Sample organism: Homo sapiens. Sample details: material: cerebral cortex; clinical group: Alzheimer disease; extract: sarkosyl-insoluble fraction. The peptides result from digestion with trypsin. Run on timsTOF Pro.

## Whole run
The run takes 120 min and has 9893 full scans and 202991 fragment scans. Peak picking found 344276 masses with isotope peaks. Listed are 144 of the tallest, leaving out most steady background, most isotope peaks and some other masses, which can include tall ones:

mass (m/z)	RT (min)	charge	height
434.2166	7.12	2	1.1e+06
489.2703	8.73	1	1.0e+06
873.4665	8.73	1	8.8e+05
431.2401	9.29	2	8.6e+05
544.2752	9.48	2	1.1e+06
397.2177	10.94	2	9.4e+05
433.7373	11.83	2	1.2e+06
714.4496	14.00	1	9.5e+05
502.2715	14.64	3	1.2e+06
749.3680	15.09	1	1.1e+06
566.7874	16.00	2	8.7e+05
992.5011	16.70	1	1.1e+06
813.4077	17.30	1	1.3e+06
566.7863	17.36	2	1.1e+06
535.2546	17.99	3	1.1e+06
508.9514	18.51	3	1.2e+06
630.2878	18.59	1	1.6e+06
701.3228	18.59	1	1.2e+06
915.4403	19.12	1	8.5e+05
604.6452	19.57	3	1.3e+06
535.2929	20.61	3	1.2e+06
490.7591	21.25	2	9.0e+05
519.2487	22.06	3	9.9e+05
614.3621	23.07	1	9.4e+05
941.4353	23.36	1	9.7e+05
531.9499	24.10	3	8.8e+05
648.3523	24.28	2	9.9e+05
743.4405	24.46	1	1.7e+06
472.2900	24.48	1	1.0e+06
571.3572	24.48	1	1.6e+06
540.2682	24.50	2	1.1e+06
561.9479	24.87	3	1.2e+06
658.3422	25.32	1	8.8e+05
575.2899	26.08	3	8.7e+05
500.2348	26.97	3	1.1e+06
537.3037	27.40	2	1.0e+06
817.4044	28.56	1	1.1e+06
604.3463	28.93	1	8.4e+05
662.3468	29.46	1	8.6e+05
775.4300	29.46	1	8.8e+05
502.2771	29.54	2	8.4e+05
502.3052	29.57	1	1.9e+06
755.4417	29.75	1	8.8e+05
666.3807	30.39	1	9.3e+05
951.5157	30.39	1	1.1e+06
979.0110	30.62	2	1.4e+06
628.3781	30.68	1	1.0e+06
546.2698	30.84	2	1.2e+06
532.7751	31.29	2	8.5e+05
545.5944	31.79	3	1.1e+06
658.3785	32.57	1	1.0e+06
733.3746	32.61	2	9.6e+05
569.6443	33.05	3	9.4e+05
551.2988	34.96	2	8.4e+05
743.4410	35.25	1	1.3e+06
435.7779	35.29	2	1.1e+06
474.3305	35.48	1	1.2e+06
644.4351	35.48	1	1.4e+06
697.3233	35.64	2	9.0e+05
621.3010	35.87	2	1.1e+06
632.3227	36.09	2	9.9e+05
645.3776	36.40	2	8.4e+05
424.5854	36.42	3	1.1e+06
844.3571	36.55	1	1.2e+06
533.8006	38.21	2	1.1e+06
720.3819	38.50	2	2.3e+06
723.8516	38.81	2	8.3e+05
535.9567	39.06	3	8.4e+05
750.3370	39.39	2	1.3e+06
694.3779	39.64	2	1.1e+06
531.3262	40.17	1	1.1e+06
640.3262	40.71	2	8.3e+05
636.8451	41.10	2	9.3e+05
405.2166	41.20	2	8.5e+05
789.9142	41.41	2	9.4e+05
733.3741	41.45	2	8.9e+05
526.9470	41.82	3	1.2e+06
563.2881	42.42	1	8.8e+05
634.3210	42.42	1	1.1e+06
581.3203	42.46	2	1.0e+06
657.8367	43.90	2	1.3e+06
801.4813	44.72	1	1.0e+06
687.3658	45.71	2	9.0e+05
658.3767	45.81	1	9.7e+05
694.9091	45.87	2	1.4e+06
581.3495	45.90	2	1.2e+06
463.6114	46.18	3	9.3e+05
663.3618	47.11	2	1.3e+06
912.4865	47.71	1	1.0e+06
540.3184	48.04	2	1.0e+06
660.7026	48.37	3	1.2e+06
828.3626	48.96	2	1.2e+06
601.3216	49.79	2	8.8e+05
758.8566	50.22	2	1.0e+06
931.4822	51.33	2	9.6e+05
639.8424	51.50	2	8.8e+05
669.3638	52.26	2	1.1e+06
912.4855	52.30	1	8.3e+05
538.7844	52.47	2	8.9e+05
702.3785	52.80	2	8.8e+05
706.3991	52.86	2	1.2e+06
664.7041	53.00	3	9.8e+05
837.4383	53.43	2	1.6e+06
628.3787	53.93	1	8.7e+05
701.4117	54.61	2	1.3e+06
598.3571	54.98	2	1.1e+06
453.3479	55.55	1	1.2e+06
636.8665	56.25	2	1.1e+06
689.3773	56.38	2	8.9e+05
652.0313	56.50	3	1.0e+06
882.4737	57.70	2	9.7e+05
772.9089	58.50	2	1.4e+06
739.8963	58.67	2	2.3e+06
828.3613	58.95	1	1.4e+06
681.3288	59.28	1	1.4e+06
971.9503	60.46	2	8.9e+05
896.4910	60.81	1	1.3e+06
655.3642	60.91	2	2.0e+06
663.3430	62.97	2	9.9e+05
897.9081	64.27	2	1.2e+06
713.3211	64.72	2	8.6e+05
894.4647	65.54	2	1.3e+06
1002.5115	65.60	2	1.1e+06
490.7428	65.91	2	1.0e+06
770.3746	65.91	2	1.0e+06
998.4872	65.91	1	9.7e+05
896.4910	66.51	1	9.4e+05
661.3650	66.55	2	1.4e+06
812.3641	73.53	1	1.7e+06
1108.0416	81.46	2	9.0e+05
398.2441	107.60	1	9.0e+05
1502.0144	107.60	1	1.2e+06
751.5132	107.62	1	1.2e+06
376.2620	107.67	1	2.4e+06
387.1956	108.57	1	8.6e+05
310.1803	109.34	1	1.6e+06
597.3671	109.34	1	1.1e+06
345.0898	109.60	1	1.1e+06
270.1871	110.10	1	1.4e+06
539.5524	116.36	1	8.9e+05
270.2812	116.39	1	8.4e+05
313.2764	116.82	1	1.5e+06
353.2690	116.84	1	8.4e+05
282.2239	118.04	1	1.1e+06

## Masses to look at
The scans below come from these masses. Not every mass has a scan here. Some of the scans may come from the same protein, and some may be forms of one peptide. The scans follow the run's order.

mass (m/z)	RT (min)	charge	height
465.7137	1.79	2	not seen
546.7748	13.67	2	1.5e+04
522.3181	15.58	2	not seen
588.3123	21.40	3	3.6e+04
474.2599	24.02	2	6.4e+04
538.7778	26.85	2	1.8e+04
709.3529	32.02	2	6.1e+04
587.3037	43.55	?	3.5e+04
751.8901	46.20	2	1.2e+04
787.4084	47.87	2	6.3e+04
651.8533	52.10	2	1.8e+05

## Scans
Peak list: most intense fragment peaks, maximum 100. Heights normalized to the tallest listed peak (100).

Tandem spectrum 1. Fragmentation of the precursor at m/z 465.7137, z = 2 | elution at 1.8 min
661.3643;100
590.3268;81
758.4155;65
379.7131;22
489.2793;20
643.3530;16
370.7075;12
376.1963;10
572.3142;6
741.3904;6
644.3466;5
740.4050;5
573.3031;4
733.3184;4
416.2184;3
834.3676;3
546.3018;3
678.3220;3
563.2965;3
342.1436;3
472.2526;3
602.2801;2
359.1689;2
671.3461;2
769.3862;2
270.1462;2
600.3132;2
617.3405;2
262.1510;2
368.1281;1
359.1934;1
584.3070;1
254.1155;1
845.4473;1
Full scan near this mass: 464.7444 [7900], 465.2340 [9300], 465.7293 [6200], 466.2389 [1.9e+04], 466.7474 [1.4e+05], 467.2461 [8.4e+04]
Rank 1: no reliable match

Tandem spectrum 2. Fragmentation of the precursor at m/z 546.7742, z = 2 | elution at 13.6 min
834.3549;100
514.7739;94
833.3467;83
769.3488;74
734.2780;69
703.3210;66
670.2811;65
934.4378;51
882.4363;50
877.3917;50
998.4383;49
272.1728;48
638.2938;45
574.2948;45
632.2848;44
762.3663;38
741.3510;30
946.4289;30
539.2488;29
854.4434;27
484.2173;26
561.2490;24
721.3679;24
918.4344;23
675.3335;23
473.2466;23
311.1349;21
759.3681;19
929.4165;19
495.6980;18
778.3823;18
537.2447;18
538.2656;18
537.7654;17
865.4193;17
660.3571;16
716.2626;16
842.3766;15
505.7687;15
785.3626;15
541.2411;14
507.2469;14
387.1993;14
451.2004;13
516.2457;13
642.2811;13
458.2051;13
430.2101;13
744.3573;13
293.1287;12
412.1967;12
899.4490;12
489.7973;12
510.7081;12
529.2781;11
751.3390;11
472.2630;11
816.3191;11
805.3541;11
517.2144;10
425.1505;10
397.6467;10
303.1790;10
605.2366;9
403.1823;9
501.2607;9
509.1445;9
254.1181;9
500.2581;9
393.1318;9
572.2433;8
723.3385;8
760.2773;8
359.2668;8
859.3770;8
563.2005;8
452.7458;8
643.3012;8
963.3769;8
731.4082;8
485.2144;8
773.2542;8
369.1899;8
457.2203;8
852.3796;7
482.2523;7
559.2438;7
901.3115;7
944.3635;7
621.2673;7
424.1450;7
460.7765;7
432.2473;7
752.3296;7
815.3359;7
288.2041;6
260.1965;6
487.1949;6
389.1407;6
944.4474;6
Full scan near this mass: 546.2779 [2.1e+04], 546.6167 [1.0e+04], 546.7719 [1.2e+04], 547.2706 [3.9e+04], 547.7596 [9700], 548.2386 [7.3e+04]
Rank 1: EM[+15.9949]RDGEVIK [99%]
Source protein: Glial fibrillary acidic protein (GFAP, P14136)
Ion assignments: 260.1965 y2+ | 359.2668 y3+ | 369.1899 b3-CH4SO+ | 473.2466 y8-H2O++ | 482.2523 y8++ | 484.2173 b4-CH4SO+ | 514.7739 precursor-CH4SO++ | 537.7654 precursor-H2O++ | 538.2656 precursor-NH3++ | 541.2411 b5-CH4SO+ | 605.2366 b5+ | 660.3571 y6+ | 670.2811 b6-CH4SO+ | 716.2626 b6-H2O+ | 734.2780 b6+ | 769.3488 b7-CH4SO+ | 805.3541 a7+ | 815.3359 b7-H2O+ | 816.3191 b7-NH3+ | 833.3467 b7+ | 882.4363 b8-CH4SO+ | 918.4344 a8+ | 929.4165 b8-NH3+ | 946.4289 b8+

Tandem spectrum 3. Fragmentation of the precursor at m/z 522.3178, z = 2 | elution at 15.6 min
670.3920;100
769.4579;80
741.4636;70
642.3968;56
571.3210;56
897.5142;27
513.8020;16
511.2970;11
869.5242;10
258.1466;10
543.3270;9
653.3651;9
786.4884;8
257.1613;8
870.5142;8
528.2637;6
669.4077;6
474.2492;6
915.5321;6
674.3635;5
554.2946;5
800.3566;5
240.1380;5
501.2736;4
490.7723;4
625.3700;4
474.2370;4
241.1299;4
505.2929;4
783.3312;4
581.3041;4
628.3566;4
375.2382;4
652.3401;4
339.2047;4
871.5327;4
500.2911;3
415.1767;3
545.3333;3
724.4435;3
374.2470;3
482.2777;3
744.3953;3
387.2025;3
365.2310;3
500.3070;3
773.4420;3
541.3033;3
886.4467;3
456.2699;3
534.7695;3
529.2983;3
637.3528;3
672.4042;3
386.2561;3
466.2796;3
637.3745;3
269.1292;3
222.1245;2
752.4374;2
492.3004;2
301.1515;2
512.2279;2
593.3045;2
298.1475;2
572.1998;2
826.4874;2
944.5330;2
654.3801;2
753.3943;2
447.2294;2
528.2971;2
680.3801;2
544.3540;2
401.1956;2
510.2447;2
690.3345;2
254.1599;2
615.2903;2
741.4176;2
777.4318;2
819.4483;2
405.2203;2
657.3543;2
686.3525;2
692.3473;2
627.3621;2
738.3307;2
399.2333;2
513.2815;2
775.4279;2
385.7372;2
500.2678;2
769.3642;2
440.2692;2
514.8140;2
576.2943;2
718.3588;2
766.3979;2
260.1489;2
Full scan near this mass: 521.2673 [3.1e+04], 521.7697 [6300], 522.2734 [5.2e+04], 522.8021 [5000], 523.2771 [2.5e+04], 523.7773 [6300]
Rank 1: RELTAVVQK [98%]
Source protein: Small ribosomal subunit protein uS3 (RPS3, P23396)
Ion assignments: 257.1613 y2-H2O+ | 258.1466 y2-NH3+ | 269.1292 b2-NH3+ | 374.2470 y3+ | 399.2333 b3+ | 482.2777 b4-H2O+ | 500.2911 b4+ | 513.8020 precursor-NH3++ | 543.3270 a5+ | 544.3540 y5+ | 554.2946 b5-NH3+ | 571.3210 b5+ | 628.3566 y6-NH3+ | 642.3968 a6+ | 653.3651 b6-NH3+ | 670.3920 b6+ | 741.4636 y7-NH3+ | 752.4374 b7-NH3+ | 769.4579 b7+ | 869.5242 y8-H2O+ | 897.5142 b8+

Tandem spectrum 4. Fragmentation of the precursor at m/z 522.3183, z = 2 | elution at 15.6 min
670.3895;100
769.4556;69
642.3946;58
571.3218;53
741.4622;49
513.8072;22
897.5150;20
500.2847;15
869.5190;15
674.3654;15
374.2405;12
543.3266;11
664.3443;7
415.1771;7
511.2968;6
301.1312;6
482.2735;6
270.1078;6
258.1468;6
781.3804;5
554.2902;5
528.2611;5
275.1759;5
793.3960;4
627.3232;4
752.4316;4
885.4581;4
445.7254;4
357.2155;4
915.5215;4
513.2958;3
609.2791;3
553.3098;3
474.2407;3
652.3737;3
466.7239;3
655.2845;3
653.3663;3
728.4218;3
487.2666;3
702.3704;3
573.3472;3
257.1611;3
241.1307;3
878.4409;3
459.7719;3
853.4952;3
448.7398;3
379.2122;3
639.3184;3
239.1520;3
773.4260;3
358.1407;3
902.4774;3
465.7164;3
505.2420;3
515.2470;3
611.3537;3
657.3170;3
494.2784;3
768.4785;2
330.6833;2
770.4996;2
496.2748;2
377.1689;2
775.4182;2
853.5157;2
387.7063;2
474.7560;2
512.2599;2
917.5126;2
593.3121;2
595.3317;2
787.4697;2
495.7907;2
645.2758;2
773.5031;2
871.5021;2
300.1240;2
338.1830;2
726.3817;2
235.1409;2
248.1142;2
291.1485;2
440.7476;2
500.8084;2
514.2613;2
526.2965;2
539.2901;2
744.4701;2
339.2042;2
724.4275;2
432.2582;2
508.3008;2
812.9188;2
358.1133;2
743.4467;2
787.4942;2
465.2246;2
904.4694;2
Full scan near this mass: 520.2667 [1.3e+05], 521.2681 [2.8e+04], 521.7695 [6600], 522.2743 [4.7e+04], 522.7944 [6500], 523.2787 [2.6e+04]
Same precursor as scan 3 and at about the same time. The peaks in common include scan 3's b4+, b5+, b6+, b7+, b8+ and y3+.
Rank 1: RELTAVVQK [99%]
Source protein: Small ribosomal subunit protein uS3 (RPS3, P23396)
Ion assignments: 257.1611 y2-H2O+ | 258.1468 y2-NH3+ | 275.1759 y2+ | 357.2155 y3-NH3+ | 374.2405 y3+ | 440.7476 b8-NH3++ | 482.2735 b4-H2O+ | 500.2847 b4+ | 513.8072 precursor-NH3++ | 543.3266 a5+ | 553.3098 b5-H2O+ | 554.2902 b5-NH3+ | 571.3218 b5+ | 642.3946 a6+ | 652.3737 b6-H2O+ | 653.3663 b6-NH3+ | 670.3895 b6+ | 741.4622 y7-NH3+ | 752.4316 b7-NH3+ | 769.4556 b7+ | 869.5190 y8-H2O+ | 897.5150 b8+

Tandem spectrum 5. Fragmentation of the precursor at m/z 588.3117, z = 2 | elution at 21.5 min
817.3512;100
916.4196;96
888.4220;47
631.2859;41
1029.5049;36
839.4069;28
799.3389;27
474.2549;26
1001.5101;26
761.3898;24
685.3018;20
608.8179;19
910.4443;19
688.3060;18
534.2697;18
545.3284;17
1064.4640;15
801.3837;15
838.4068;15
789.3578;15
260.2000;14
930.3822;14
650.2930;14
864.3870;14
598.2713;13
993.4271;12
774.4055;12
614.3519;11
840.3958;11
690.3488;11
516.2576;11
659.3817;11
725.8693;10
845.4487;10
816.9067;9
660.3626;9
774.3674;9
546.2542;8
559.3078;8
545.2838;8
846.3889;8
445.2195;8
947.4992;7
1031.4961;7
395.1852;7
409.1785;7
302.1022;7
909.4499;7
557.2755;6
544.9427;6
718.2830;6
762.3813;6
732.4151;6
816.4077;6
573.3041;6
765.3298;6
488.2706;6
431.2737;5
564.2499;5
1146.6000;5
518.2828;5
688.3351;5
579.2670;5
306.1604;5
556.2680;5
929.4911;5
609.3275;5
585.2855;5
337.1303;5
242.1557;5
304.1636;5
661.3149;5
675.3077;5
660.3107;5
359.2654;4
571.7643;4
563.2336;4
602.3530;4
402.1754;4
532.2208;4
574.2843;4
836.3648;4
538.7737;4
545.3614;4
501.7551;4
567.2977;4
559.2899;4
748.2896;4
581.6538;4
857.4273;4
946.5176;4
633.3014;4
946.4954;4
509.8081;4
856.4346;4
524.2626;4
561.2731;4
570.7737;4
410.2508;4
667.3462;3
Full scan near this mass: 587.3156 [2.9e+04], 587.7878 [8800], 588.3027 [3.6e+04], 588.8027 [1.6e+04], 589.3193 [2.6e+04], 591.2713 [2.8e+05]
Relative to scan 2, the neutral mass is about 83.08 Da heavier. The peaks in common include scan 2's y2+, y3+ and y6+. Moved by the same mass: that scan's b5+ to 688.3060 (b6+ here), b6+ to 817.3512 (b7+ here), b7+ to 916.4196 (b8+ here), b8+ to 1029.5049 (b9+ here).
Rank 1: VEMRDGEVIK [99%]
Source protein: Glial fibrillary acidic protein (GFAP, P14136)
Ion assignments: 260.2000 y2+ | 359.2654 y3+ | 409.1785 b7++ | 474.2549 y8++ | 516.2576 b4+ | 532.2208 EMRD internal | 538.7737 y9++ | 545.3284 y5+ | 631.2859 b5+ | 660.3107 a6+ | 660.3626 y6+ | 688.3060 b6+ | 789.3578 a7+ | 799.3389 b7-H2O+ | 817.3512 b7+ | 888.4220 a8+ | 916.4196 b8+ | 929.4911 y8-H2O+ | 947.4992 y8+ | 1001.5101 a9+ | 1029.5049 b9+

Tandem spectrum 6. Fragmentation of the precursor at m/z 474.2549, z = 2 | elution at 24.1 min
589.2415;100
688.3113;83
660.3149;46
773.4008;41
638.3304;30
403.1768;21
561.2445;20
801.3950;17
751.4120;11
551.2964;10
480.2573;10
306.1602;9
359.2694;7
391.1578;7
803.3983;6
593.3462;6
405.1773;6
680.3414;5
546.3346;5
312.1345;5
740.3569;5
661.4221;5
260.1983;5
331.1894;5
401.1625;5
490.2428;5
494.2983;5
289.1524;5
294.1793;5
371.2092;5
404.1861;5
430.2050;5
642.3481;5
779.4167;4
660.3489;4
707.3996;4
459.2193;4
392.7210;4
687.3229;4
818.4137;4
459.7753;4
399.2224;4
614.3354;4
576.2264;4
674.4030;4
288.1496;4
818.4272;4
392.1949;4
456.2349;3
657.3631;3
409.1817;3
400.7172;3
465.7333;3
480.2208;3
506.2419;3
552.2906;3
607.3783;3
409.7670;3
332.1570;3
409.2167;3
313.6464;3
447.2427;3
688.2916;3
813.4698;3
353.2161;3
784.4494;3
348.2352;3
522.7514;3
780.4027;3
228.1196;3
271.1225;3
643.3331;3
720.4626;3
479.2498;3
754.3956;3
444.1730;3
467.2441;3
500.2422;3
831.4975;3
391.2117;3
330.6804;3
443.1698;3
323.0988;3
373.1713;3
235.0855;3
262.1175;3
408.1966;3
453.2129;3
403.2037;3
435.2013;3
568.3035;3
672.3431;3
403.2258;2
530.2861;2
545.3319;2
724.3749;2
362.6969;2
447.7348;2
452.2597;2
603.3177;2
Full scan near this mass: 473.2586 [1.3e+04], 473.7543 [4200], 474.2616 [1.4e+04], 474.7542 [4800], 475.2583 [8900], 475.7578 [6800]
Against scan 5, the neutral mass is about 228.11 Da lighter. The peaks in common include scan 5's y2+, y3+ and y5+. Moved by the same mass: scan 5's b4+ to 288.1496 (b2+ here), b5+ to 403.1768 (b3+ here), b7+ to 589.2415 (b5+ here), b8+ to 688.3113 (b6+ here), b9+ to 801.3950 (b7+ here).
Rank 1: MRDGEVIK [90%]
Source protein: Glial fibrillary acidic protein (GFAP, P14136)
Ion assignments: 260.1983 y2+ | 271.1225 b2-NH3+ | 288.1496 b2+ | 330.6804 y6++ | 359.2694 y3+ | 392.1949 b7-H2O++ | 399.2224 GEVI internal | 403.1768 b3+ | 443.1698 b4-NH3+ | 545.3319 y5+ | 561.2445 a5+ | 589.2415 b5+ | 642.3481 y6-H2O+ | 643.3331 y6-NH3+ | 660.3149 a6+ | 688.3113 b6+ | 773.4008 a7+ | 801.3950 b7+

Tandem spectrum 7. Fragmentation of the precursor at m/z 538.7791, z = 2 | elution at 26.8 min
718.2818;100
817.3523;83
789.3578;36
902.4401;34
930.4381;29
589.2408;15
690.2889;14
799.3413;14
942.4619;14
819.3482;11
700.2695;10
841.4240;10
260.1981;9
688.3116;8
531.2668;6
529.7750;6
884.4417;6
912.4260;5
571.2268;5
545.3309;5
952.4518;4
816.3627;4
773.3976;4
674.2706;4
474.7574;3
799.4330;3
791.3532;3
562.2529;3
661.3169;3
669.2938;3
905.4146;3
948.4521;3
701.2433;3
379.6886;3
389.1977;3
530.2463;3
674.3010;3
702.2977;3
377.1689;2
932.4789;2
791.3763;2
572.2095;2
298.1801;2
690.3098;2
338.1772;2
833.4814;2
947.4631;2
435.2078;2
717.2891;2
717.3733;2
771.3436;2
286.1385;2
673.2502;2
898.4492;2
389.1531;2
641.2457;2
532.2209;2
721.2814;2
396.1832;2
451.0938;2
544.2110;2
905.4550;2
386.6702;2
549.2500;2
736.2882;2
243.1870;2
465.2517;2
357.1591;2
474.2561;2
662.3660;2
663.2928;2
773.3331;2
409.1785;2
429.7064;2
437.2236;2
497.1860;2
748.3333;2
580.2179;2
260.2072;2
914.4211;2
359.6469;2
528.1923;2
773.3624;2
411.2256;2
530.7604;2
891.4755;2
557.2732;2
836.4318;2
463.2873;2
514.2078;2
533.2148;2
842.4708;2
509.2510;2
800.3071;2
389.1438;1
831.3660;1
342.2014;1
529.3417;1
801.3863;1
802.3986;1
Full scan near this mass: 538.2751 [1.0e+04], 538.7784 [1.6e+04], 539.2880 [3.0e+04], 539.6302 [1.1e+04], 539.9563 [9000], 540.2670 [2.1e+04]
Compared with scan 2, this peptide measures about 15.99 Da lighter. Shared peaks include scan 2's y2+. Shifted by that mass, divided by the ion's charge: scan 2's b5+ to 589.2408, b6+ to 718.2818, b7+ to 817.3523, b8+ to 930.4381, y8++ to 474.2561.
Rank 1: EMRDGEVIK [99%]
Source protein: Glial fibrillary acidic protein (GFAP, P14136)
Ion assignments: 260.1981 y2+ | 286.1385 GEV internal | 342.2014 EVI internal | 359.6469 b6++ | 389.1977 a3+ | 409.1785 b7++ | 465.2517 y8-H2O++ | 474.2561 y8++ | 514.2078 b4-H2O+ | 529.7750 precursor-H2O++ | 532.2209 b4+ | 545.3309 y5+ | 571.2268 b5-H2O+ | 572.2095 b5-NH3+ | 589.2408 b5+ | 690.2889 a6+ | 700.2695 b6-H2O+ | 718.2818 b6+ | 789.3578 a7+ | 799.3413 b7-H2O+ | 799.4330 y7-NH3+ | 817.3523 b7+ | 902.4401 a8+ | 912.4260 b8-H2O+ | 930.4381 b8+

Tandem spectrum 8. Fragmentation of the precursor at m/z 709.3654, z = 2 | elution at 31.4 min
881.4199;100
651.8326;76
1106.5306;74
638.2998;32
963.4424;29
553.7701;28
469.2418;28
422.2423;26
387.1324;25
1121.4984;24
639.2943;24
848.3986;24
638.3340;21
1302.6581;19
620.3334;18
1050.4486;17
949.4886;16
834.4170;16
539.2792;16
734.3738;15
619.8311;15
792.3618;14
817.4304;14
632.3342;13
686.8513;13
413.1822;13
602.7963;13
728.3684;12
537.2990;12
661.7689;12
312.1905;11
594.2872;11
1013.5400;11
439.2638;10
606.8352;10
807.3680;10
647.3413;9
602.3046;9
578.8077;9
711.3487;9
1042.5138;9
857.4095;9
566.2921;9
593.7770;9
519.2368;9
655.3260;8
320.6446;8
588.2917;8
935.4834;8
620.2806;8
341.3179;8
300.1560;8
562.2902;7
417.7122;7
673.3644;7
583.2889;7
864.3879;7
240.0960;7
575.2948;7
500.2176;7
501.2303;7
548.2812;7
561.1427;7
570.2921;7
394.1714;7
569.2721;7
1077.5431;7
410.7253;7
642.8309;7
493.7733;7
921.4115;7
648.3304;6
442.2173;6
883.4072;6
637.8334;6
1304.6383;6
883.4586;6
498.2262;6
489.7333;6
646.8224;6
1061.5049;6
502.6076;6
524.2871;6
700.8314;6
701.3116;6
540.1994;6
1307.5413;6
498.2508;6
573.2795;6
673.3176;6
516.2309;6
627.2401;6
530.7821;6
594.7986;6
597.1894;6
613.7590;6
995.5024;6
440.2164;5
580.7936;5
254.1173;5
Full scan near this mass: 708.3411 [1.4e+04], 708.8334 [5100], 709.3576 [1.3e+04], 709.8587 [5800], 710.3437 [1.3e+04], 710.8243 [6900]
Rank 1: GGKPEPPAM[+15.9949]PQPVP [95%]
Source protein: Small ribosomal subunit protein uS3 (RPS3, P23396)
Ion assignments: 312.1905 y3+ | 422.2423 y4-H2O+ | 469.2418 b5+ | 489.7333 b10++ | 537.2990 y5+ | 548.2812 b6-H2O+ | 553.7701 b11++ | 566.2921 b6+ | 593.7770 b12-NH3++ | 602.3046 b12++ | 638.2998 PPAM[+15.9949]PQ internal | 642.8309 b13-H2O++ | 651.8326 b13++ | 734.3738 b8+ | 864.3879 b9-NH3+ | 881.4199 b9+ | 949.4886 y9+ | 1061.5049 y10-NH3+ | 1106.5306 b11+ | 1302.6581 b13+

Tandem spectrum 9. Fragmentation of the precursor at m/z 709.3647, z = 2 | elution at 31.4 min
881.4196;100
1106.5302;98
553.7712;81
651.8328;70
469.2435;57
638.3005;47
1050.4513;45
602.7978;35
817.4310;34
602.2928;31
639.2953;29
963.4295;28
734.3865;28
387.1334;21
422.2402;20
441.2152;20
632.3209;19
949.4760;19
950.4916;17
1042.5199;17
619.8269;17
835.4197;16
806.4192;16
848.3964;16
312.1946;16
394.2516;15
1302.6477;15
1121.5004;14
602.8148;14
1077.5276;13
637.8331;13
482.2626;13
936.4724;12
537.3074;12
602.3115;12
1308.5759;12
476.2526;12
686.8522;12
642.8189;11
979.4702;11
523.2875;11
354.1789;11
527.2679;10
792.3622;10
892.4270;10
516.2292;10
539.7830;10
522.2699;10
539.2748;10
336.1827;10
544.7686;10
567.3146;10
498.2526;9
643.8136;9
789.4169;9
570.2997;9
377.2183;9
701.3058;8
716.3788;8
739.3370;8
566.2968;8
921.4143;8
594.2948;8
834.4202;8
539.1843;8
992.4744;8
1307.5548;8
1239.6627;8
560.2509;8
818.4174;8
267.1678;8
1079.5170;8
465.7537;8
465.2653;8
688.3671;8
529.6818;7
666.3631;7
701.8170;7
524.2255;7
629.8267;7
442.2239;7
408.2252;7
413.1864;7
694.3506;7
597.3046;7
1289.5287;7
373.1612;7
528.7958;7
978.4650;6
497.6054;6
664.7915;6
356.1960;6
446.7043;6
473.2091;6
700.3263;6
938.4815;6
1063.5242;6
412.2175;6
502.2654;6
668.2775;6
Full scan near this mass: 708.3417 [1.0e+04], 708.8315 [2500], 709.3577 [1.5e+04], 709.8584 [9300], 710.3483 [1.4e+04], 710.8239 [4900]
Same precursor as scan 8 and at about the same time. Shared peaks include scan 8's b11+, b11++, b12++, b13+, b13++, y3+, y5+ and y9+.
Rank 1: GGKPEPPAM[+15.9949]PQPVP [99%]
Source protein: Small ribosomal subunit protein uS3 (RPS3, P23396)
Ion assignments: 312.1946 y3+ | 412.2175 GKPE internal | 413.1864 PPAM[+15.9949] internal | 422.2402 y4-H2O+ | 441.2152 b9++ | 469.2435 b5+ | 537.3074 y5+ | 544.7686 b11-H2O++ | 553.7712 b11++ | 566.2968 b6+ | 602.2928 b12++ | 602.7978 b12++ M+1 | 638.3005 PPAM[+15.9949]PQ internal | 642.8189 b13-H2O++ | 651.8328 b13++ | 716.3788 b8-H2O+ | 734.3865 b8+ | 881.4196 b9+ | 949.4760 y9+ | 978.4650 b10+ | 1106.5302 b11+ | 1302.6477 b13+

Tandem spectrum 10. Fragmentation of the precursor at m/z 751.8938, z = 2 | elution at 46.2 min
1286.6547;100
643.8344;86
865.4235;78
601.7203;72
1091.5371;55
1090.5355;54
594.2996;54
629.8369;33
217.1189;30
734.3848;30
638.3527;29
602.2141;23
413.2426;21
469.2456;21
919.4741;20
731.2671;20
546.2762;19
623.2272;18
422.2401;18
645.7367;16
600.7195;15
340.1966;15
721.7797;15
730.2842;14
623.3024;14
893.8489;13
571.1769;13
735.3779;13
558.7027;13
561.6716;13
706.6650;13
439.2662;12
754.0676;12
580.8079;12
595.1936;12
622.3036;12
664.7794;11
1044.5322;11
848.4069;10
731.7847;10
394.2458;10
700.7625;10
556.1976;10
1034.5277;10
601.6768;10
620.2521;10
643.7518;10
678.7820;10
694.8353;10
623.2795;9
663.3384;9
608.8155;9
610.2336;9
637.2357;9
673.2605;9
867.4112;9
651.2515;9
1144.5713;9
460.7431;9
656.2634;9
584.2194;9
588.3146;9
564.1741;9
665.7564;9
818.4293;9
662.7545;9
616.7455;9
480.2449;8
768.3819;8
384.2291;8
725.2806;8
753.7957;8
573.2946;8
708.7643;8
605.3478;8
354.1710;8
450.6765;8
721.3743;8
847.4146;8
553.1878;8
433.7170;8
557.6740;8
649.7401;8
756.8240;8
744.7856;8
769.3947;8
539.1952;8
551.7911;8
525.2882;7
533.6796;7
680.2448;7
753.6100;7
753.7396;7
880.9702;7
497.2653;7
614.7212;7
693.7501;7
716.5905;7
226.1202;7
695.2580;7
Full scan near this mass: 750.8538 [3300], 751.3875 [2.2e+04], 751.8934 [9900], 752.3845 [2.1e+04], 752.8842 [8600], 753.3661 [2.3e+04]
Against scan 8, this peptide measures about 85.06 Da heavier. Shared peaks include that scan's b5+ and b8+. Shifted by that mass: that scan's y9+ to 1034.5277 (y10+ here).
Rank 1: GGKPEPPAMPQPVPT [99%]
Source protein: Small ribosomal subunit protein uS3 (RPS3, P23396)
Ion assignments: 217.1189 y2+ | 226.1202 b3-NH3+ | 340.1966 b4+ | 413.2426 y4+ | 422.2401 PQPV internal | 469.2456 b5+ | 594.2996 b12++ | 622.3036 PPAMPQ internal | 638.3527 y6+ | 643.8344 b13++ | 663.3384 b7+ | 734.3848 b8+ | 769.3947 y7+ | 847.4146 b9-H2O+ | 848.4069 b9-NH3+ | 865.4235 b9+ | 919.4741 y9-H2O+ | 1034.5277 y10+ | 1090.5355 b11+ | 1091.5371 b11+ M+1 | 1286.6547 b13+

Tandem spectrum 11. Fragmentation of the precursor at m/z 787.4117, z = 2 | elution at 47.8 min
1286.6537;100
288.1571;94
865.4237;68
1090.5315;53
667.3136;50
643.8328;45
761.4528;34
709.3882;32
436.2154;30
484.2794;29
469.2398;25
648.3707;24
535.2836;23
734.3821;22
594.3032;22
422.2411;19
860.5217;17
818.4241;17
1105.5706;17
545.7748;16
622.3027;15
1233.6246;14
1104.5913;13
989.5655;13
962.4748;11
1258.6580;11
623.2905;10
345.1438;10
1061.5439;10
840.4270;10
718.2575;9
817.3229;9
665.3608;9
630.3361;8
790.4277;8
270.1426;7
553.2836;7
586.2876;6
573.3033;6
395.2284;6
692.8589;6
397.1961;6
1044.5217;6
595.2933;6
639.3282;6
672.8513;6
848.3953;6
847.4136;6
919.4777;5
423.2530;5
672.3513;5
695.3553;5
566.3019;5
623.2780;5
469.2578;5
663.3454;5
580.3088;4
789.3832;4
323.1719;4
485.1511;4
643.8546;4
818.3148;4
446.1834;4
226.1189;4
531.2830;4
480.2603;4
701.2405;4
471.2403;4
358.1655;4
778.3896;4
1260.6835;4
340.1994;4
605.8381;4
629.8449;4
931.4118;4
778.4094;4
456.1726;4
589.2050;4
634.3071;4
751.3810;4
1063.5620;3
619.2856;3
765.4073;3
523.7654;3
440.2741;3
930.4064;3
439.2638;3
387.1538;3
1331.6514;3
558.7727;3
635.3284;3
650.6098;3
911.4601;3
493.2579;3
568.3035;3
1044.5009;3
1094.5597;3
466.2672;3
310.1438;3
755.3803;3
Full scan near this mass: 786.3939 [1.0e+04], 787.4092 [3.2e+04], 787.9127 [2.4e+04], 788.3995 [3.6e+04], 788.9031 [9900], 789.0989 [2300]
Against scan 10, this peptide measures about 71.04 Da heavier. Shared peaks include that scan's b5+, b7+, b8+, b9+, b11+, b12++, b13+ and b13++. Moved by the same mass: that scan's y2+ to 288.1571 (y3+ here), y4+ to 484.2794 (y5+ here), y6+ to 709.3882 (y7+ here), y7+ to 840.4270 (y8+ here), y10+ to 1105.5706 (y11+ here).
Rank 1: GGKPEPPAMPQPVPTA [99%]
Source protein: Small ribosomal subunit protein uS3 (RPS3, P23396)
Ion assignments: 226.1189 b3-NH3+ | 270.1426 y3-H2O+ | 288.1571 y3+ | 323.1719 b4-NH3+ | 340.1994 b4+ | 395.2284 PVPT internal | 422.2411 PQPV internal | 466.2672 y5-H2O+ | 469.2398 b5+ | 484.2794 y5+ | 545.7748 b11++ | 594.3032 b12++ | 622.3027 PPAMPQ internal | 643.8328 b13++ | 663.3454 b7+ | 709.3882 y7+ | 734.3821 b8+ | 778.4094 precursor-H2O++ | 840.4270 y8+ | 847.4136 b9-H2O+ | 848.3953 b9-NH3+ | 865.4237 b9+ | 911.4601 y9+ | 962.4748 b10+ | 1090.5315 b11+ | 1105.5706 y11+ | 1258.6580 a13+ | 1286.6537 b13+ | 1331.6514 y13+

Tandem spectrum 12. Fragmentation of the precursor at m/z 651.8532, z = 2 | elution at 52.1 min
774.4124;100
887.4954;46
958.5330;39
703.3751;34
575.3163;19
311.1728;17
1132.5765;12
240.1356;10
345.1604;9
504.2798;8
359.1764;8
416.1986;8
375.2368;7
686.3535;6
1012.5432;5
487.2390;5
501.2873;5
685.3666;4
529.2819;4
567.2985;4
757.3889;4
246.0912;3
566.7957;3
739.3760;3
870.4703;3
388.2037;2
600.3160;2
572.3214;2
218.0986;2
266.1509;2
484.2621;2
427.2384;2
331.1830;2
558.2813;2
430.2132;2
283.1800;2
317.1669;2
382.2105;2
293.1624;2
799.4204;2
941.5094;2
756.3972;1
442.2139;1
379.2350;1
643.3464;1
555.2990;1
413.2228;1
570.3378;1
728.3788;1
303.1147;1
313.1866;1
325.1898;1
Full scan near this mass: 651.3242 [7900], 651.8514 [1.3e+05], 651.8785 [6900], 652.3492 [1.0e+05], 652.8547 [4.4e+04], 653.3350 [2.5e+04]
Rank 1: GLC[+71.0371]AIAQAESLR [99%]
Source protein: Small ribosomal subunit protein uS3 (RPS3, P23396)
Ion assignments: 218.0986 C[+71.0371]A-CO internal | 246.0912 C[+71.0371]A internal | 313.1866 IAQ internal | 317.1669 a3+ | 345.1604 b3+ | 359.1764 LC[+71.0371]A internal | 375.2368 y3+ | 388.2037 a4+ | 416.1986 b4+ | 430.2132 C[+71.0371]AIA internal | 501.2873 a5+ | 504.2798 y4+ | 529.2819 b5+ | 566.7957 y10++ | 567.2985 y10++ M+1 | 572.3214 a6+ | 575.3163 y5+ | 600.3160 b6+ | 685.3666 y6-H2O+ | 686.3535 y6-NH3+ | 703.3751 y6+ | 728.3788 b7+ | 756.3972 y7-H2O+ | 757.3889 y7-NH3+ | 774.4124 y7+ | 799.4204 b8+ | 870.4703 y8-NH3+ | 887.4954 y8+ | 941.5094 y9-NH3+ | 958.5330 y9+ | 1132.5765 y10+

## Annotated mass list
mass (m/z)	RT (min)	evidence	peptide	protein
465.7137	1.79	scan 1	unassigned	-
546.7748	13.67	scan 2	EM[+15.9949]RDGEVIK	GFAP
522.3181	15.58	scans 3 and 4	RELTAVVQK	RPS3
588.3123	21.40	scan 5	VEMRDGEVIK	GFAP
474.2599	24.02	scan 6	MRDGEVIK	GFAP
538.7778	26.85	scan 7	EMRDGEVIK	GFAP
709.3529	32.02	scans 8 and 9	GGKPEPPAM[+15.9949]PQPVP	RPS3
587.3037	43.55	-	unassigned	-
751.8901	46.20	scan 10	GGKPEPPAMPQPVPT	RPS3
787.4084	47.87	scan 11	GGKPEPPAMPQPVPTA	RPS3
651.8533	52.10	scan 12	GLC[+71.0371]AIAQAESLR	RPS3

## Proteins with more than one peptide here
- Scans 2, 5, 6 and 7: 3 peptides of Glial fibrillary acidic protein (GFAP, P14136). These scans cover residues 413-422 of its 432 residues.
- Scans 3, 4, 8, 9, 10, 11 and 12: 5 peptides of Small ribosomal subunit protein uS3 (RPS3, P23396). These scans cover residues 67-75, 95-106 and 228-243 of its 243 residues.